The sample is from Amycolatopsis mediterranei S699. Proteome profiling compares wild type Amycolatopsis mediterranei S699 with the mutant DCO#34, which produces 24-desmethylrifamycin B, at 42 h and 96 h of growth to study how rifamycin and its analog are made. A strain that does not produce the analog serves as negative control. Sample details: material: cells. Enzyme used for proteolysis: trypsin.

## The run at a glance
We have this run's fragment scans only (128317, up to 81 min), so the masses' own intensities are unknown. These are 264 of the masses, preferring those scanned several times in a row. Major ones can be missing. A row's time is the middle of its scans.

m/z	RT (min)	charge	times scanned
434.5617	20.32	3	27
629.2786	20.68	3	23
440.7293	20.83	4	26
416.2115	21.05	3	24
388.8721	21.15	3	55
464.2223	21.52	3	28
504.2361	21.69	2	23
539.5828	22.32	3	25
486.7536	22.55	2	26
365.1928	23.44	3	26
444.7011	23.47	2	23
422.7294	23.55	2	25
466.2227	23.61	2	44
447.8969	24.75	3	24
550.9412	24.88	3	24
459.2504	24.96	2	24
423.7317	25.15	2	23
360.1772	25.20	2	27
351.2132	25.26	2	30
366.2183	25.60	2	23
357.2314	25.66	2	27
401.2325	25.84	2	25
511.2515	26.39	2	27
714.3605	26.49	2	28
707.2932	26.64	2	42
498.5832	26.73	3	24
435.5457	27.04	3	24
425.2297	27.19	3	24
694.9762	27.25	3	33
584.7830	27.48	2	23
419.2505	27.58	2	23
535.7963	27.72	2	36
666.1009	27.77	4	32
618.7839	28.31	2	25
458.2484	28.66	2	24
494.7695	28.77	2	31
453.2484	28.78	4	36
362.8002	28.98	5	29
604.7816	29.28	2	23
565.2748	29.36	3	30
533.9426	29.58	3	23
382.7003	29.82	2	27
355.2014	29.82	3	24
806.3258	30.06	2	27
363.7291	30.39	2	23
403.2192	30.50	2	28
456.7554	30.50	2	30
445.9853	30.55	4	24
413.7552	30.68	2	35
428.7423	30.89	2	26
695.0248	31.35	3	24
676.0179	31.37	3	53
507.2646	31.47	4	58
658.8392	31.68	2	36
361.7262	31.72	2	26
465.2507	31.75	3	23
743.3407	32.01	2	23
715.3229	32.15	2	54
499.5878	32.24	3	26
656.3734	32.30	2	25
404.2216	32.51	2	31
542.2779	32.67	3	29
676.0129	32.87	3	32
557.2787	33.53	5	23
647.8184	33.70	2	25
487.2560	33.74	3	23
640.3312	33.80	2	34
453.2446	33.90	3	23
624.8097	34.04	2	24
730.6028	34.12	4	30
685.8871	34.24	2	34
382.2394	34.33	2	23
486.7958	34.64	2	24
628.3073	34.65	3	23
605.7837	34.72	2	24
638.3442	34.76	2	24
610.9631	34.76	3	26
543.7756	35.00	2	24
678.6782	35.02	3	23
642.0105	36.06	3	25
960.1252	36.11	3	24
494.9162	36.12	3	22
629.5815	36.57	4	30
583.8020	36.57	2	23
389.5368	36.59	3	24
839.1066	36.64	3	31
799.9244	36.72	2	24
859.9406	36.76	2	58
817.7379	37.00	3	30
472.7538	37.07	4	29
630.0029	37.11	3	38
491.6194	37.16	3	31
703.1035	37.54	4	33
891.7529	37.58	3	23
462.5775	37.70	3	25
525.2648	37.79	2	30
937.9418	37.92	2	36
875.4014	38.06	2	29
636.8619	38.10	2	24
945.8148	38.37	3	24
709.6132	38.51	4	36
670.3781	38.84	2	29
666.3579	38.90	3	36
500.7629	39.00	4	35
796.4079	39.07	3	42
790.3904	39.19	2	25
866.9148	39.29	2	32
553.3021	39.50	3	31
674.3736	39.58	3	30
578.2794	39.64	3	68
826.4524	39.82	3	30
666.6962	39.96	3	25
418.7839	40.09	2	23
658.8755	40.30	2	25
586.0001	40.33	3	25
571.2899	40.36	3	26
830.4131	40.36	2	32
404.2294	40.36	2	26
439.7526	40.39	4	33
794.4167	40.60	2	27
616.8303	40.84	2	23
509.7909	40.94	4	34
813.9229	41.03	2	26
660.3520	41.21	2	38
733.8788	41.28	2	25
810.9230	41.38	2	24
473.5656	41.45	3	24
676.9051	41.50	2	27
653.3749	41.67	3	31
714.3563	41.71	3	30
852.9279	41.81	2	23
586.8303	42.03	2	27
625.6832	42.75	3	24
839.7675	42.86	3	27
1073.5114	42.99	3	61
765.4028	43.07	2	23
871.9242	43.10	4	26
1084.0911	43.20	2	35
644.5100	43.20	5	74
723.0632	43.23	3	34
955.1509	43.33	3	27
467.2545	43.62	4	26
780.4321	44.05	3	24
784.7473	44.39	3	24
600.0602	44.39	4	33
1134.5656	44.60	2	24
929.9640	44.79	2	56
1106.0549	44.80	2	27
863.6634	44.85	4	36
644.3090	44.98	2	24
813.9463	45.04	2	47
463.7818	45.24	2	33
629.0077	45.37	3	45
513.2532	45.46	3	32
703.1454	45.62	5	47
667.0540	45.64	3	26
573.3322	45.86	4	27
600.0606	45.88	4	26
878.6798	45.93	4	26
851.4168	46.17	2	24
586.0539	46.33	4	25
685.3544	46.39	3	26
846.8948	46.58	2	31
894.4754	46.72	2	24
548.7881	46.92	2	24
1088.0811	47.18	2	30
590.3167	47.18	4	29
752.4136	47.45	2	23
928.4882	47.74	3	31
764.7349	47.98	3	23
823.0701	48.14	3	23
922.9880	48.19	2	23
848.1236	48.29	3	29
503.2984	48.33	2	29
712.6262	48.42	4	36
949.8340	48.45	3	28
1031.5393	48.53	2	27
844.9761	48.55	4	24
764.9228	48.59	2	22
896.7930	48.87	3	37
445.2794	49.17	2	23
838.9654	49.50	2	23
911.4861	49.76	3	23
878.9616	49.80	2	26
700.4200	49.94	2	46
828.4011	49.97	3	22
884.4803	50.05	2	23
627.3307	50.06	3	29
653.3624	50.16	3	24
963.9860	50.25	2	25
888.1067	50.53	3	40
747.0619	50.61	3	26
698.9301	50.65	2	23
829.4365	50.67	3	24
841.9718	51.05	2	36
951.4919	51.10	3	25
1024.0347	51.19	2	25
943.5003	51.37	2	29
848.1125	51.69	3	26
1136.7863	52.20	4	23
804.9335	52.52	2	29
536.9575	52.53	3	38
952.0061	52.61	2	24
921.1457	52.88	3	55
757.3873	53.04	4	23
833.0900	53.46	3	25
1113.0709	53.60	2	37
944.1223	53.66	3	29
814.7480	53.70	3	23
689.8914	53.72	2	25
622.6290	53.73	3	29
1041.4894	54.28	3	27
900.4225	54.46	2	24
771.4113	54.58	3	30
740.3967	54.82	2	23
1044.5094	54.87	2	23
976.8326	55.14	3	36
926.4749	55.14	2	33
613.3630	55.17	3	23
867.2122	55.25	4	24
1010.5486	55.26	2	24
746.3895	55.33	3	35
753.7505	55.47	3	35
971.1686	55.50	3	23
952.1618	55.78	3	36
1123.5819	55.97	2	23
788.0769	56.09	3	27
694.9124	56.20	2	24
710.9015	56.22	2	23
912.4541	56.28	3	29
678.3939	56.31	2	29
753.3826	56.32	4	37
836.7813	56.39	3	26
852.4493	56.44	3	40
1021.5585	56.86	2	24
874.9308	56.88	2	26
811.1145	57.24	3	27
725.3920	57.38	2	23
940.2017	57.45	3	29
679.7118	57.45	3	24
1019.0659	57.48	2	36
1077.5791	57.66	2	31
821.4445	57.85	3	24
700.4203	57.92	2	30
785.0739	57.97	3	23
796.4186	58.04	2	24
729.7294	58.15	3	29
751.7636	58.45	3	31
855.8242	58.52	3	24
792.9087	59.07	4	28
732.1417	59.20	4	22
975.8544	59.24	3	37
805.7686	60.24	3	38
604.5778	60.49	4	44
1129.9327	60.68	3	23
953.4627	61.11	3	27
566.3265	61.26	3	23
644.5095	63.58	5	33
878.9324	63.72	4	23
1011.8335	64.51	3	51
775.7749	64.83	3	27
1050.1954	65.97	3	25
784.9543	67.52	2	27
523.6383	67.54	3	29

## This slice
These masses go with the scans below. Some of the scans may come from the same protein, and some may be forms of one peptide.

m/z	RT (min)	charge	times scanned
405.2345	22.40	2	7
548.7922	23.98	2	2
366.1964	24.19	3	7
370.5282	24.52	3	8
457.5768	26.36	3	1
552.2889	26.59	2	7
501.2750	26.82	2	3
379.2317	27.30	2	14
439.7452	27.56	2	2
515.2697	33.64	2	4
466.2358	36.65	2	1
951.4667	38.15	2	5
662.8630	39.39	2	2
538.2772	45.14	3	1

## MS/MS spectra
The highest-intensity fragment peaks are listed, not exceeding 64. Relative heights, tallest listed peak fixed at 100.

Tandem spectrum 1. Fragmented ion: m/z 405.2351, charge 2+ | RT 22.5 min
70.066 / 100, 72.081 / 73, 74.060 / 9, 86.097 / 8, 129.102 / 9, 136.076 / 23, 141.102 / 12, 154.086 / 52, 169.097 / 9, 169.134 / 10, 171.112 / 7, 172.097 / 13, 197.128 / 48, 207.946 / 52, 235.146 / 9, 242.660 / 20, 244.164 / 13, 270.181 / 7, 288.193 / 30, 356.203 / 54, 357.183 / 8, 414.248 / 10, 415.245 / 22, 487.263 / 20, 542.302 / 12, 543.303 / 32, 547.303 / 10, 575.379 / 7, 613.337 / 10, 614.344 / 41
Peptide: VPAGAPAAR
Estimated probability: 90%
Annotated peaks: 70.07: imm. P; 72.08: imm. V; 169.13: a2+; 197.13: b2+; 414.25: y4+; 542.30: y6+; 613.34: y7+

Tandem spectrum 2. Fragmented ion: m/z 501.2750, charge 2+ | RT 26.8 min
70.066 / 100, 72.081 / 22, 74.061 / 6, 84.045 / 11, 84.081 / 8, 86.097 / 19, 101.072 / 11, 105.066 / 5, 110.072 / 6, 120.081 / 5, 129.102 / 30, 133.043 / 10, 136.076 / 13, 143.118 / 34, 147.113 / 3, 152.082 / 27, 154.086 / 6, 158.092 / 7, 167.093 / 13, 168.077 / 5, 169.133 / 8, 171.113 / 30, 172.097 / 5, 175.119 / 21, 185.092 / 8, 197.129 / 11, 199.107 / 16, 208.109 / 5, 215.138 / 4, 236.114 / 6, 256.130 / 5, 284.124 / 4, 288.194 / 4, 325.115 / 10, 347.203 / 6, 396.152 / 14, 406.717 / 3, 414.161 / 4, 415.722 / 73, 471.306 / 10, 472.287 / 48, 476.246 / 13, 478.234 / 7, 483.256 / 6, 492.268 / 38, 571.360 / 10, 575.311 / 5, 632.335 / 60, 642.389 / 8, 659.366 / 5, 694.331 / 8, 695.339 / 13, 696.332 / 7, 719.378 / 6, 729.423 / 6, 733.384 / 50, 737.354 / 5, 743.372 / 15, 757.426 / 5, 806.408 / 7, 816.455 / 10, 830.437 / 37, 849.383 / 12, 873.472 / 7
Peptide: QGSSAVPLSR
Estimated probability: 98%
Annotated peaks: 70.07: imm. P; 72.08: imm. V; 84.05: imm. Q-NH3; 86.10: imm. L/I; 101.07: a1+; 158.09: a2+; 168.08: b2-H2O+; 175.12: y1+; 414.16: b5-NH3+; 472.29: y4+; 492.27: prec-H2O++; 571.36: y5+; 642.39: y6+; 729.42: y7+; 816.46: y8+; 873.47: y9+
Probably co-isolated: AVPTGVEATR (2+, m/z 500.77): 171.11: b2+; 347.20: y3+; 476.25: y4+; 575.31: y5+; 632.34: y6+; 733.38: y7+; 830.44: y8+

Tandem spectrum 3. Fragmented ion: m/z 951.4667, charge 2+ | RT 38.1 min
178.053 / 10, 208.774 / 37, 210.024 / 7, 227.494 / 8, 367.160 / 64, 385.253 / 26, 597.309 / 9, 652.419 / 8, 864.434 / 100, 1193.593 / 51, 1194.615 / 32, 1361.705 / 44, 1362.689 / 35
Peptide: SSPGPDPAPEDEAPAVPIR
Estimated probability: 90%
Annotated peaks: 367.16: internal PGPD; 385.25: y3+; 597.31: y11++; 652.42: y6+; 864.43: y17++; 1193.59: y11+; 1361.71: y13+

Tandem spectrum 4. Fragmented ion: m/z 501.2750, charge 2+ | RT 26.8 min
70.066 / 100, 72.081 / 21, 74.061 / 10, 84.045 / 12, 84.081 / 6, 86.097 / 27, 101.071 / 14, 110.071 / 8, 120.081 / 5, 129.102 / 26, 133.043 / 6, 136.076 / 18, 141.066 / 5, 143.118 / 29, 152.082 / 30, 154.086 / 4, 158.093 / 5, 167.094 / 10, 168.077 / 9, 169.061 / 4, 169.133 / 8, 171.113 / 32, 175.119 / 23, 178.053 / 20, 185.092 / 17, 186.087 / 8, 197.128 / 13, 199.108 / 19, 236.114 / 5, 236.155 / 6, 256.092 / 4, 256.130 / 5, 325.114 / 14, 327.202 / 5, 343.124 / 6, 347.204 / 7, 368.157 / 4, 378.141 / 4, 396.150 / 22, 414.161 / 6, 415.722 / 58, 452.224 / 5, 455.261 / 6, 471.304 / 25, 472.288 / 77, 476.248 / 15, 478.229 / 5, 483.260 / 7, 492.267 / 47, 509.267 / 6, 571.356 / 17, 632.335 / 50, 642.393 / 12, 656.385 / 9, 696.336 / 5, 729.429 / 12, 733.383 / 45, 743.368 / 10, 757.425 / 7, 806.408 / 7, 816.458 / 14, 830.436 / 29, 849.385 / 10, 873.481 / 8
Same precursor as scan 2 and at about the same time. Shared peaks include scan 2's y1+, y4+, y5+, y6+, y7+, y8+ and y9+.
Peptide: QGSSAVPLSR
Estimated probability: 99%
Annotated peaks: 70.07: imm. P; 72.08: imm. V; 84.05: imm. Q-NH3; 86.10: imm. L/I; 101.07: a1+; 158.09: a2+; 168.08: b2-H2O+; 169.06: b2-NH3+; 175.12: y1+; 186.09: b2+; 256.09: b3-NH3+; 343.12: b4-NH3+; 414.16: b5-NH3+; 455.26: y4-NH3+; 472.29: y4+; 492.27: prec-H2O++; 571.36: y5+; 642.39: y6+; 729.43: y7+; 816.46: y8+; 873.48: y9+
Probably co-isolated: AVPTGVEATR (2+, m/z 500.77): 171.11: b2+; 347.20: y3+; 476.25: y4+; 632.34: y6+; 733.38: y7+; 830.44: y8+

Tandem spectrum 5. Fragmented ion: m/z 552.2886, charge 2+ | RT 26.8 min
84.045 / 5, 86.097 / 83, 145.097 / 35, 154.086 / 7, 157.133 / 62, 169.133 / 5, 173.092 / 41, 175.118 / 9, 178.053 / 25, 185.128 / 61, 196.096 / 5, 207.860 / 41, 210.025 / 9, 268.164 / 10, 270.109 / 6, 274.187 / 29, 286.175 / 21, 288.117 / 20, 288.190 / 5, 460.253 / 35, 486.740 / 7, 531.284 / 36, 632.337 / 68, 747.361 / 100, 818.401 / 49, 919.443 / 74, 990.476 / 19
Peptide: LATADTAGEVR
Estimated probability: 99%
Annotated peaks: 84.05: imm. E-H2O; 86.10: imm. L/I; 145.10: internal AT-CO; 157.13: a2+; 173.09: internal AT; 175.12: y1+; 185.13: b2+; 268.16: b3-H2O+; 270.11: internal TAD-H2O; 274.19: y2+; 286.18: b3+; 288.12: internal TAD; 460.25: y4+; 486.74: y10-H2O++; 531.28: y5+; 632.34: y6+; 747.36: y7+; 818.40: y8+; 919.44: y9+; 990.48: y10+

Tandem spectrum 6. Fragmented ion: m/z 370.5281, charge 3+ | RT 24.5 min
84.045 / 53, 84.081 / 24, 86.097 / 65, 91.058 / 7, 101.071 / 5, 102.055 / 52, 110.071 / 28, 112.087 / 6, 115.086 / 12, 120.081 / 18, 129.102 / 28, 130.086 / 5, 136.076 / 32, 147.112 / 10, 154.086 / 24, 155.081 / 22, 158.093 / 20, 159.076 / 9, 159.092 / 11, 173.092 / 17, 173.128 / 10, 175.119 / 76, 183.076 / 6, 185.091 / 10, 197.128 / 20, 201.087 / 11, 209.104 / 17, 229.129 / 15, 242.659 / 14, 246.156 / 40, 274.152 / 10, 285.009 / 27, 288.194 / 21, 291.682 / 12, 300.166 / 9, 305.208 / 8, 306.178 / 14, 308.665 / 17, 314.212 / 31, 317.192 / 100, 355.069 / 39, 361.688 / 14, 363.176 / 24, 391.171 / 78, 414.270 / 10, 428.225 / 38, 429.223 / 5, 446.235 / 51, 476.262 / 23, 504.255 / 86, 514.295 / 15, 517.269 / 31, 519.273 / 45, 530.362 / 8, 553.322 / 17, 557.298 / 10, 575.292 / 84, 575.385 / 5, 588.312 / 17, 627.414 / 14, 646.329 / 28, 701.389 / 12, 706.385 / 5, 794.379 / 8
Peptide: EAAHLAAEAAR
Estimated probability: 99%
Annotated peaks: 84.05: imm. E-H2O; 86.10: imm. L/I; 102.06: a1+; 110.07: imm. H; 112.09: imm. R-NH3; 158.09: y1-NH3+; 173.09: a2+; 175.12: y1+; 183.08: b2-H2O+; 201.09: b2+; 209.10: internal AH; 229.13: y2-NH3+; 246.16: y2+; 300.17: y3-NH3+; 317.19: y3+; 391.17: b4-H2O+; 428.23: y4-H2O+; 446.24: y4+; 504.26: b5-H2O+; 517.27: y5+; 575.29: b6-H2O+; 588.31: y6+; 646.33: b7-H2O+; 701.39: y7+

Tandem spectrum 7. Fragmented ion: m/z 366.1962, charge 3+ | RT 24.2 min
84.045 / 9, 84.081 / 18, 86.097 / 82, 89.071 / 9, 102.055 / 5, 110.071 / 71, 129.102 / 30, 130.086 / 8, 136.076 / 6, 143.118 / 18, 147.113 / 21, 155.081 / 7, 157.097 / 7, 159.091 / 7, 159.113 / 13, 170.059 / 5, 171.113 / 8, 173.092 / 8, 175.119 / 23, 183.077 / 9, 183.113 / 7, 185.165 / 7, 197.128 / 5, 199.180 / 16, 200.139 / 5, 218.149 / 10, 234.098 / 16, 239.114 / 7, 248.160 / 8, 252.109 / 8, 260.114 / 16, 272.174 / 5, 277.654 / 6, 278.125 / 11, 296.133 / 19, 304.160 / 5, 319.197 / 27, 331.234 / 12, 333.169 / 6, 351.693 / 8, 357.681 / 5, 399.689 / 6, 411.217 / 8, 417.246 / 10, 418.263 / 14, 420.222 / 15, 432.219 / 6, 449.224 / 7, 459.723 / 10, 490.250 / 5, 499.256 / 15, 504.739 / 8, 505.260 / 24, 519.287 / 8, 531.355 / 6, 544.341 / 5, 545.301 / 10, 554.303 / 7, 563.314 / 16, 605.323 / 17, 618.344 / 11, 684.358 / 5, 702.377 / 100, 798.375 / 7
Peptide: VGTHPSELTR
Estimated probability: 99%
Annotated peaks: 84.05: imm. E-H2O; 86.10: imm. L/I; 102.06: imm. E; 110.07: imm. H; 129.10: a2+; 157.10: b2+; 175.12: y1+; 239.11: internal TH; 278.13: internal GTH-H2O; 296.13: internal GTH; 351.69: y6++; 420.22: y7++; 490.25: y9-H2O++; 499.26: y9++; 605.32: y5+; 702.38: y6+

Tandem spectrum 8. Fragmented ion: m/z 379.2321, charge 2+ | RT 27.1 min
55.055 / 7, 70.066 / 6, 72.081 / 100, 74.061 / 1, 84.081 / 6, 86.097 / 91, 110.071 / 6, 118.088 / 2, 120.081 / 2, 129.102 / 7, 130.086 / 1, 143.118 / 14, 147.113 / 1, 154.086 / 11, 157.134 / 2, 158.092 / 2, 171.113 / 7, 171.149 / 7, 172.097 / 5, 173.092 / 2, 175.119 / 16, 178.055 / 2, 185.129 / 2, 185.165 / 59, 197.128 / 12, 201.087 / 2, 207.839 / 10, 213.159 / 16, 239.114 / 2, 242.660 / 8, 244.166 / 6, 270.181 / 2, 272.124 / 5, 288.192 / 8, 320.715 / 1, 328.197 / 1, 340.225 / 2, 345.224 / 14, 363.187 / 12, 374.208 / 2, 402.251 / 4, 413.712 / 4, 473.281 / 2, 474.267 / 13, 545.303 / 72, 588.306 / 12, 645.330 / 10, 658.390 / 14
Peptide: VLAEAVR
Estimated probability: 95%
Annotated peaks: 72.08: imm. V; 86.10: imm. L/I; 143.12: internal AV-CO; 157.13: internal LA-CO; 158.09: y1-NH3+; 171.11: internal AV; 173.09: internal AE-CO; 175.12: y1+; 185.13: internal LA; 185.17: a2+; 201.09: internal AE; 213.16: b2+; 272.12: internal AEA; 328.20: y3-NH3+; 345.22: y3+; 474.27: y4+; 545.30: y5+; 658.39: y6+

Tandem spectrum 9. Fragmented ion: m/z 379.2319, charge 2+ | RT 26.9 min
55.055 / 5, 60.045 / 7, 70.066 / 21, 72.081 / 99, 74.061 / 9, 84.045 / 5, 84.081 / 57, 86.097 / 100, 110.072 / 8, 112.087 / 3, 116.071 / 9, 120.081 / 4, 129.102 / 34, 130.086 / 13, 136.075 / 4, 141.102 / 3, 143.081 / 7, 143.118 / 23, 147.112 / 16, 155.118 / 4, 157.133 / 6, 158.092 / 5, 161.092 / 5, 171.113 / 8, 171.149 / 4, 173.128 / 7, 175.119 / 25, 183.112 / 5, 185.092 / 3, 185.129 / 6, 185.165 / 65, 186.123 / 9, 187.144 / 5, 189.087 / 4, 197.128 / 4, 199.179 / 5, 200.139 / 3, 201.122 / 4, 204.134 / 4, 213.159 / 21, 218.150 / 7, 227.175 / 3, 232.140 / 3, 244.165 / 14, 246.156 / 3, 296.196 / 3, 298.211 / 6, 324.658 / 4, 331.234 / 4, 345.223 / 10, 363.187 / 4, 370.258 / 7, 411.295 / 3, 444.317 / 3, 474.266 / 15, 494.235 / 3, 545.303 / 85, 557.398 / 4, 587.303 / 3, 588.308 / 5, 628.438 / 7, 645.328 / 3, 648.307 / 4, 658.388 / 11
Same precursor as scan 8 and at about the same time. Shared peaks include that scan's b2+, y1+, y3+, y4+, y5+ and y6+.
Peptide: VLAEAVR
Estimated probability: 95%
Annotated peaks: 72.08: imm. V; 84.05: imm. E-H2O; 86.10: imm. L/I; 112.09: imm. R-NH3; 143.12: internal AV-CO; 157.13: internal LA-CO; 158.09: y1-NH3+; 171.11: internal AV; 175.12: y1+; 185.13: internal LA; 185.17: a2+; 213.16: b2+; 345.22: y3+; 474.27: y4+; 545.30: y5+; 658.39: y6+
Probably co-isolated: KAILLAK (2+, m/z 378.77): 147.11: y1+; 200.14: b2+; 218.15: y2+; 331.23: y3+; 444.32: y4+; 557.40: y5+; 628.44: y6+

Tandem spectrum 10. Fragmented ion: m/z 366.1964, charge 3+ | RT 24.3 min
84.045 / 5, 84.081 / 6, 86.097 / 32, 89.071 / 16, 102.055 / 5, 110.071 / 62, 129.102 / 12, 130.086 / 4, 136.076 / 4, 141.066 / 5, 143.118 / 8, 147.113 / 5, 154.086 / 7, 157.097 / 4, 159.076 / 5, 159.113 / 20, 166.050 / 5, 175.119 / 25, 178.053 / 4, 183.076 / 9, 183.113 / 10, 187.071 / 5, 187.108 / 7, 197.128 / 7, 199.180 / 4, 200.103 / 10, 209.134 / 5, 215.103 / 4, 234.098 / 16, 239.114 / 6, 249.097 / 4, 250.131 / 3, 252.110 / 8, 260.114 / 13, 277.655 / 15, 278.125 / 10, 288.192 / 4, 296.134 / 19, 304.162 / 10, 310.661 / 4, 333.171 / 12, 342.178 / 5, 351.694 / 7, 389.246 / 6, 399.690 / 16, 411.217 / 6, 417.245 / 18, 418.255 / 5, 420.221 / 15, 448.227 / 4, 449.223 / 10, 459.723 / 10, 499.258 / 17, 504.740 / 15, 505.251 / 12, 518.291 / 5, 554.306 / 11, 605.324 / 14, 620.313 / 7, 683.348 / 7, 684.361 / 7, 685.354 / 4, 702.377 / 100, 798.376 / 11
Same precursor as scan 7 and at about the same time. The peaks in common include that scan's b2+, y1+, y5+, y6+, y6++, y7++ and y9++.
Peptide: VGTHPSELTR
Estimated probability: 99%
Annotated peaks: 84.05: imm. E-H2O; 86.10: imm. L/I; 102.06: imm. E; 110.07: imm. H; 129.10: a2+; 141.07: internal GT-H2O; 157.10: b2+; 159.08: internal GT; 175.12: y1+; 239.11: internal TH; 278.13: internal GTH-H2O; 296.13: internal GTH; 333.17: y9+++; 351.69: y6++; 389.25: y3+; 411.22: b8++; 420.22: y7++; 499.26: y9++; 518.29: y4+; 605.32: y5+; 684.36: y6-H2O+; 685.35: y6-NH3+; 702.38: y6+
Probably co-isolated: AQVDEHLER (3+, m/z 366.18): 200.10: b2+; 304.16: y2+; 417.25: y3+; 554.31: y4+; 683.35: y5+; 798.38: y6+

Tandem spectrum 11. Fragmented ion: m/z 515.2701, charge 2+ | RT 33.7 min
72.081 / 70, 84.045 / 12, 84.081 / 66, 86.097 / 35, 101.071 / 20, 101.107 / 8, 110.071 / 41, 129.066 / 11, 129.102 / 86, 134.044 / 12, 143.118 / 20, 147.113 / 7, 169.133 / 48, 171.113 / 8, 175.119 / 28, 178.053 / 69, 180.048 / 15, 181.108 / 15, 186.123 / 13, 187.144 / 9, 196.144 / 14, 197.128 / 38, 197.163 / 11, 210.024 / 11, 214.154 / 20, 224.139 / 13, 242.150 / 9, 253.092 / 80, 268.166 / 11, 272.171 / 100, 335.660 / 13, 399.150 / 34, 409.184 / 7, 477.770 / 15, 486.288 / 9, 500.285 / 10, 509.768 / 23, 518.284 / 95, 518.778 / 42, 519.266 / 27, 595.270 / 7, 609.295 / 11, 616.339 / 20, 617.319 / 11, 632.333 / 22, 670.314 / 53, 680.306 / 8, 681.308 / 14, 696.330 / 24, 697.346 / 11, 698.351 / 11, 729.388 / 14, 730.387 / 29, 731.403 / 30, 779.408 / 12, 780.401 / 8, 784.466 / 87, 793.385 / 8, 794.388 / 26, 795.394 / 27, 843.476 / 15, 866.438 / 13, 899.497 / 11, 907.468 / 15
Peptide: not identified

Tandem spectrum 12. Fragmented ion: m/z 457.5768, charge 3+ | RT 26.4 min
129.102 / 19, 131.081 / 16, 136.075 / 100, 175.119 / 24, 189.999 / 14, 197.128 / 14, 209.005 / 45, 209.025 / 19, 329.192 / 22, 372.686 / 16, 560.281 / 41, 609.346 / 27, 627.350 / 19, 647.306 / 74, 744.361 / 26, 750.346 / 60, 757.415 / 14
Peptide: KRPASSPSGAQER
Estimated probability: 90%
Annotated peaks: 175.12: y1+; 372.69: y7++; 560.28: y5+; 609.35: b6-H2O+; 627.35: b6+; 647.31: y6+; 744.36: y7+

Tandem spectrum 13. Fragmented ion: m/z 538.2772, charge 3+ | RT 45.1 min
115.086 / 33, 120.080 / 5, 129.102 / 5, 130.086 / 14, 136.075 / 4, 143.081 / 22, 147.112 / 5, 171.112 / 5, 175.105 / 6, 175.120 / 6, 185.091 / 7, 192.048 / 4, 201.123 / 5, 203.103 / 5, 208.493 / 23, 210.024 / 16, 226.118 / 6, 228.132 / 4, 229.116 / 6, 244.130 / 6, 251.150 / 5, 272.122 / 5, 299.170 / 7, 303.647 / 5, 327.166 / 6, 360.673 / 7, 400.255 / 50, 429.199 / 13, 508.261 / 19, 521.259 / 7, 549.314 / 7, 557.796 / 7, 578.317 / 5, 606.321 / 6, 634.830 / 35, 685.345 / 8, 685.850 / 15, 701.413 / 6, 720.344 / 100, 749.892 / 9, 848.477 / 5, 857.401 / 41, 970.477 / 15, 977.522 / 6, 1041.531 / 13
Peptide: AATTGGLALHPDWFR
Estimated probability: 99%
Annotated peaks: 115.09: a2+; 120.08: imm. F; 143.08: b2+; 171.11: internal GL; 175.11: internal TT-CO; 175.12: y1+; 185.09: internal TT-H2O; 203.10: internal TT; 226.12: b3-H2O+; 228.13: internal GGL; 244.13: b3+; 251.15: internal LH; 299.17: internal GGLA; 327.17: b4-H2O+; 360.67: y5++; 429.20: y6++; 508.26: y3+; 521.26: y8++; 606.32: y10++; 634.83: y11++; 685.35: y12++; 720.34: y5+; 857.40: y6+; 970.48: y7+; 1041.53: y8+

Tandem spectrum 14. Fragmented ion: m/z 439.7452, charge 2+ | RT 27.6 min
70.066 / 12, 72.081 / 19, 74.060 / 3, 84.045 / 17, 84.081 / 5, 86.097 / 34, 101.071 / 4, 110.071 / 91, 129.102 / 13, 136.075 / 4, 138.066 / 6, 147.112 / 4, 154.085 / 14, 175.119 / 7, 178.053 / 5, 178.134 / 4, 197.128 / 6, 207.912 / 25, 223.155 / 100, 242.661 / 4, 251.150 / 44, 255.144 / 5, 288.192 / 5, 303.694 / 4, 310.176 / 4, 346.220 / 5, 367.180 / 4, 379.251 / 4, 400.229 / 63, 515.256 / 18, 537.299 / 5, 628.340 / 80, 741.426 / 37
Peptide: HILDAGPR
Estimated probability: 99%
Annotated peaks: 70.07: imm. P; 86.10: imm. L/I; 110.07: imm. H; 175.12: y1+; 223.16: a2+; 251.15: b2+; 255.14: y2-NH3+; 346.22: b3-H2O+; 400.23: y4+; 515.26: y5+; 628.34: y6+; 741.43: y7+

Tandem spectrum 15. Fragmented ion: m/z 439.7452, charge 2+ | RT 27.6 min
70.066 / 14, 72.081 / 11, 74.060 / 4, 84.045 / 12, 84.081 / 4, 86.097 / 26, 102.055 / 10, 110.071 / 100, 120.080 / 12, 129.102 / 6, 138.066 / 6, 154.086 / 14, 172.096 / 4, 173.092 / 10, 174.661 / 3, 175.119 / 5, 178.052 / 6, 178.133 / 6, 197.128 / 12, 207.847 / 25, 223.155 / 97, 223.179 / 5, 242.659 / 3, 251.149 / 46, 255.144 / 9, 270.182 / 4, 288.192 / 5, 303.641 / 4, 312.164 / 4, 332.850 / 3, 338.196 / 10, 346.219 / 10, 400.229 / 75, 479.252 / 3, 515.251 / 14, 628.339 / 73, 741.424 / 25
Same precursor as scan 14 and at about the same time. Recurring here: that scan's b2+, y1+, y4+, y5+, y6+ and y7+.
Peptide: HILDAGPR
Estimated probability: 99%
Annotated peaks: 70.07: imm. P; 86.10: imm. L/I; 110.07: imm. H; 175.12: y1+; 223.16: a2+; 251.15: b2+; 255.14: y2-NH3+; 312.16: y3-NH3+; 346.22: b3-H2O+; 400.23: y4+; 515.25: y5+; 628.34: y6+; 741.42: y7+

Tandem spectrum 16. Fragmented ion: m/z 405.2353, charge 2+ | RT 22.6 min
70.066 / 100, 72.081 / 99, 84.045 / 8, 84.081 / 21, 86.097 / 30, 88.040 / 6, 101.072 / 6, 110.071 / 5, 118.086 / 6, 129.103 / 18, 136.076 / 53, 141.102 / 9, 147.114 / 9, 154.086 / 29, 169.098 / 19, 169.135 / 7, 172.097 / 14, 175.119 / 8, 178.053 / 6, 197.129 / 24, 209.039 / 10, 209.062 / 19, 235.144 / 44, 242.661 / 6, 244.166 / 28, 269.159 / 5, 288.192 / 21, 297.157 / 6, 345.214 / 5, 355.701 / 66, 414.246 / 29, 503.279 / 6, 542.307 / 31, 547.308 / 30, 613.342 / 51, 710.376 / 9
The same precursor as scan 1 and at about the same time. The peaks in common include that scan's b2+, y4+, y6+ and y7+.
Peptide: VPAGAPAAR
Estimated probability: 99%
Annotated peaks: 70.07: imm. P; 72.08: imm. V; 141.10: internal PA-CO; 169.10: internal PA; 169.14: a2+; 175.12: y1+; 197.13: b2+; 297.16: internal PAGA; 355.70: y8++; 414.25: y4+; 542.31: y6+; 613.34: y7+

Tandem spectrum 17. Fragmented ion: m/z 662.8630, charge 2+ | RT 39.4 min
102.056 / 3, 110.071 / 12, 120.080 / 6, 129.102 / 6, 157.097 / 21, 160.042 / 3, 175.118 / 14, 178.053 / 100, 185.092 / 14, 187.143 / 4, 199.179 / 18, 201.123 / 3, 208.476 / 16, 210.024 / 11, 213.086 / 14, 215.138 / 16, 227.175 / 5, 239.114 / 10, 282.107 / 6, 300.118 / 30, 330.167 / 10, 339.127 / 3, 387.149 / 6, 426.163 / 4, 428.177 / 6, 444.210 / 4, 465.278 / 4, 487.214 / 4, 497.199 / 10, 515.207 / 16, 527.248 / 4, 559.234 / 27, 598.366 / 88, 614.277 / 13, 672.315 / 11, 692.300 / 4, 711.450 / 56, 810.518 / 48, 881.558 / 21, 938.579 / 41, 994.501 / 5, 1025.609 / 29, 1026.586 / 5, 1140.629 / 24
Peptide: SPDSGAVLPAAALR
Estimated probability: 99%
Annotated peaks: 157.10: a2+; 175.12: y1+; 185.09: b2+; 213.09: internal PD; 282.11: b3-H2O+; 300.12: b3+; 387.15: b4+; 426.16: b5-H2O+; 428.18: internal PDSGA; 487.21: a6+; 497.20: b6-H2O+; 515.21: b6+; 527.25: internal PDSGAV; 598.37: y6+; 614.28: b7+; 711.45: y7+; 810.52: y8+; 881.56: y9+; 938.58: y10+; 1025.61: y11+; 1140.63: y12+

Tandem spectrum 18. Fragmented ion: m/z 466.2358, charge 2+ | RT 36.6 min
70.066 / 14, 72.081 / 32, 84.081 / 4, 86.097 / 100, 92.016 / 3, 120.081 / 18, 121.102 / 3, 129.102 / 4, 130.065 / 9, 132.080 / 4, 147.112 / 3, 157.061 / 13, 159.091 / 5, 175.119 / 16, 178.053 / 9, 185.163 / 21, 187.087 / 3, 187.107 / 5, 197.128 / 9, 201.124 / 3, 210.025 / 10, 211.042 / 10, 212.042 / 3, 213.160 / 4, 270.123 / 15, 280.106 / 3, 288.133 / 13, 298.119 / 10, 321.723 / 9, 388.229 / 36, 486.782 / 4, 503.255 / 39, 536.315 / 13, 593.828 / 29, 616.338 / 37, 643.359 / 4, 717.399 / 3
Peptide: EWLDGGVR
Estimated probability: 85%
Lower-ranked matches: other, 15%
Annotated peaks: 72.08: imm. V; 86.10: imm. L/I; 159.09: imm. W; 175.12: y1+; 288.13: a2+; 298.12: b2-H2O+; 388.23: y4+; 503.26: y5+; 616.34: y6+

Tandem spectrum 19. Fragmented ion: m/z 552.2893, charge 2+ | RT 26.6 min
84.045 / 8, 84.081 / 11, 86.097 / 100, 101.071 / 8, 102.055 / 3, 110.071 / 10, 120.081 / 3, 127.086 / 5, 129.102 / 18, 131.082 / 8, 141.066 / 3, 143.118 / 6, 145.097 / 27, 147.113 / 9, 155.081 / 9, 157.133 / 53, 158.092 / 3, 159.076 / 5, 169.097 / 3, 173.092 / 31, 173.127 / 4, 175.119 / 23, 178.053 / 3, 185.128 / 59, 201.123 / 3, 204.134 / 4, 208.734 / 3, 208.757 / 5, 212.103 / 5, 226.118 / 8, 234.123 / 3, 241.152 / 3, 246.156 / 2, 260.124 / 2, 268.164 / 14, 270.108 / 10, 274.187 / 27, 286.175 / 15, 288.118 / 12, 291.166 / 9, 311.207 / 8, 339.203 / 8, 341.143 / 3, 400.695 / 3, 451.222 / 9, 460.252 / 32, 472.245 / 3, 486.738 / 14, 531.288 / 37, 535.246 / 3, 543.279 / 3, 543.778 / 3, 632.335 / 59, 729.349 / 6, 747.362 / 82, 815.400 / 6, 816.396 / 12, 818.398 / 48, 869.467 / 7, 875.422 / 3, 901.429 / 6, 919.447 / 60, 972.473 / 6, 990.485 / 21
Same precursor as scan 5 and at about the same time. Shared peaks include that scan's y2+, y4+, y5+, y6+, y7+, y8+, y9+ and y10+.
Peptide: LATADTAGEVR
Estimated probability: 99%
Annotated peaks: 84.05: imm. E-H2O; 86.10: imm. L/I; 102.06: imm. E; 145.10: internal AT-CO; 155.08: internal AT-H2O; 157.13: a2+; 158.09: y1-NH3+; 173.09: internal AT; 175.12: y1+; 185.13: b2+; 268.16: b3-H2O+; 270.11: internal TAD-H2O; 274.19: y2+; 286.18: b3+; 288.12: internal TAD; 339.20: b4-H2O+; 400.70: y8-H2O++; 451.22: y9-H2O++; 460.25: y4+; 486.74: y10-H2O++; 531.29: y5+; 543.28: prec-H2O++; 543.78: prec-NH3++; 632.34: y6+; 729.35: y7-H2O+; 747.36: y7+; 818.40: y8+; 901.43: y9-H2O+; 919.45: y9+; 972.47: y10-H2O+; 990.49: y10+

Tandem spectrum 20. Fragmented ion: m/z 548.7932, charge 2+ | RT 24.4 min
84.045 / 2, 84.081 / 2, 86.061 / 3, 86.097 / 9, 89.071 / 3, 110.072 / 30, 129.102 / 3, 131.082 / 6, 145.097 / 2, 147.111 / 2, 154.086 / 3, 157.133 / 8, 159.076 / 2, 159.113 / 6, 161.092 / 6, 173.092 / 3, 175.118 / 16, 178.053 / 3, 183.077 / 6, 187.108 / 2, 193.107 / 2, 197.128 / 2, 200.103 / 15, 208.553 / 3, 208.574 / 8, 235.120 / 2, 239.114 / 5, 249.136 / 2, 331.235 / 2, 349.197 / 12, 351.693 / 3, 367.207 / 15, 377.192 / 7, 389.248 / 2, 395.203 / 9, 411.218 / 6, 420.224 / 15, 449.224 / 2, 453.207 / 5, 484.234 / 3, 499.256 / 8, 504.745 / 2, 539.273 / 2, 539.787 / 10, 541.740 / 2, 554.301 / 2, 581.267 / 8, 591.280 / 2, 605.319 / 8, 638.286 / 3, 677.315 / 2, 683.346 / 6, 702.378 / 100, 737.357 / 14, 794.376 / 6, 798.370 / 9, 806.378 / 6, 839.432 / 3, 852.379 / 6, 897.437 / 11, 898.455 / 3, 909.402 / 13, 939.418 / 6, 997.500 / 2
Same neutral mass as scan 10, in a different charge state and at about the same time. Recurring here: that scan's b8++, y1+, y3+, y5+, y6+, y6++, y7++ and y9++.
Peptide: VGTHPSELTR
Estimated probability: 99%
Annotated peaks: 84.05: imm. E-H2O; 86.10: imm. L/I; 110.07: imm. H; 129.10: a2+; 131.08: internal GT-CO; 159.08: internal GT; 175.12: y1+; 235.12: internal HP; 239.11: internal TH; 351.69: y6++; 367.21: a4+; 377.19: b4-H2O+; 389.25: y3+; 395.20: b4+; 411.22: b8++; 420.22: y7++; 499.26: y9++; 539.79: prec-H2O++; 605.32: y5+; 702.38: y6+; 839.43: y7+; 997.50: y9+

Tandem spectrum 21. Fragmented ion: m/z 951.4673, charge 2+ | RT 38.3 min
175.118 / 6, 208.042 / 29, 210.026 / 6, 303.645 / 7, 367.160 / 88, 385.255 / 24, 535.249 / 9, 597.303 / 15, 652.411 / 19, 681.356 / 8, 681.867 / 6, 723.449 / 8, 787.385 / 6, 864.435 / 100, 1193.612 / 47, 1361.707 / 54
Same precursor as scan 3 and at about the same time. Shared peaks include scan 3's y3+, y6+, y11+, y11++, y13+ and y17++.
Peptide: SSPGPDPAPEDEAPAVPIR
Estimated probability: 90%
Annotated peaks: 175.12: y1+; 367.16: internal PGPD; 385.26: y3+; 535.25: internal PGPDPA; 597.30: y11++; 652.41: y6+; 681.36: y13++; 723.45: y7+; 787.39: y15++; 864.44: y17++; 1193.61: y11+; 1361.71: y13+

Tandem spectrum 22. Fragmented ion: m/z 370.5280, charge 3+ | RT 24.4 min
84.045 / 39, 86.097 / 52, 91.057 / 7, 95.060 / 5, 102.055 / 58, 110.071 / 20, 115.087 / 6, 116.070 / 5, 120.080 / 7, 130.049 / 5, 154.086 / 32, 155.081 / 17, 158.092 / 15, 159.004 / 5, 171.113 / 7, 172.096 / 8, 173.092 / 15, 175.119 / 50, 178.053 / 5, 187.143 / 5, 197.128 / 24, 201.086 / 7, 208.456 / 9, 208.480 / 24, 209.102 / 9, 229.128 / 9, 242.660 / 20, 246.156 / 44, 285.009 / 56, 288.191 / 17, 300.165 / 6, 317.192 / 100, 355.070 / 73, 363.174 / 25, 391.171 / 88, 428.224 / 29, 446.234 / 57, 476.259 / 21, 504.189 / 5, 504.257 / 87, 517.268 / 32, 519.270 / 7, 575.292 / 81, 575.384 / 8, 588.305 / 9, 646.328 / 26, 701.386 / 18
The same precursor as scan 6 and at about the same time. Shared peaks include scan 6's b2+, y1+, y2+, y3+, y4+, y5+, y6+ and y7+.
Peptide: EAAHLAAEAAR
Estimated probability: 99%
Annotated peaks: 84.05: imm. E-H2O; 86.10: imm. L/I; 102.06: a1+; 110.07: imm. H; 158.09: y1-NH3+; 173.09: a2+; 175.12: y1+; 201.09: b2+; 209.10: internal AH; 229.13: y2-NH3+; 246.16: y2+; 300.17: y3-NH3+; 317.19: y3+; 391.17: b4-H2O+; 428.22: y4-H2O+; 446.23: y4+; 504.26: b5-H2O+; 517.27: y5+; 575.29: b6-H2O+; 588.31: y6+; 646.33: b7-H2O+; 701.39: y7+

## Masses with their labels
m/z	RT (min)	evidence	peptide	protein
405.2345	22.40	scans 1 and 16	VPAGAPAAR	Condensation domain-containing protein involved in non-ribosomal peptide synthesis (A0A9R0P1Z3)
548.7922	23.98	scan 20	VGTHPSELTR	Condensation domain-containing protein involved in non-ribosomal peptide synthesis (A0A9R0P1Z3)
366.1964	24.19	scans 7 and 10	VGTHPSELTR	Condensation domain-containing protein involved in non-ribosomal peptide synthesis (A0A9R0P1Z3)
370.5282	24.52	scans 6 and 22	EAAHLAAEAAR	Condensation domain-containing protein involved in non-ribosomal peptide synthesis (A0A9R0P1Z3)
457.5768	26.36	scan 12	KRPASSPSGAQER	Condensation domain-containing protein involved in non-ribosomal peptide synthesis (A0A9R0P1Z3)
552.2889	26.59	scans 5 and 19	LATADTAGEVR	Condensation domain-containing protein involved in non-ribosomal peptide synthesis (A0A9R0P1Z3)
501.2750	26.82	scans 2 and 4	QGSSAVPLSR	Condensation domain-containing protein involved in non-ribosomal peptide synthesis (A0A9R0P1Z3)
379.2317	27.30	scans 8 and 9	VLAEAVR	Condensation domain-containing protein involved in non-ribosomal peptide synthesis (A0A9R0P1Z3)
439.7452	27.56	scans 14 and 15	HILDAGPR	Condensation domain-containing protein involved in non-ribosomal peptide synthesis (A0A9R0P1Z3)
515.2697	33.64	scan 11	unlabelled	-
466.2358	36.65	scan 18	EWLDGGVR	Condensation domain-containing protein involved in non-ribosomal peptide synthesis (A0A9R0P1Z3)
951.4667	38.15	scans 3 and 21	SSPGPDPAPEDEAPAVPIR	Condensation domain-containing protein involved in non-ribosomal peptide synthesis (A0A9R0P1Z3)
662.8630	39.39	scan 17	SPDSGAVLPAAALR	Condensation domain-containing protein involved in non-ribosomal peptide synthesis (A0A9R0P1Z3)
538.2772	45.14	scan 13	AATTGGLALHPDWFR	Condensation domain-containing protein involved in non-ribosomal peptide synthesis (A0A9R0P1Z3)

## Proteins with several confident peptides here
- Scans 1, 2, 3, 4, 5, 6, 7, 8, 9, 10, 12, 13, 14, 15, 16, 17, 18, 19, 20, 21 and 22: 12 peptides of Condensation domain-containing protein involved in non-ribosomal peptide synthesis (RAM_31965, A0A9R0P1Z3). These scans cover residues 898-927, 1015-1021, 1041-1060, 1069-1083, 1101-1110, 1172-1182, 1227-1236, 1395-1413 and 1423-1435 of its 1437 residues.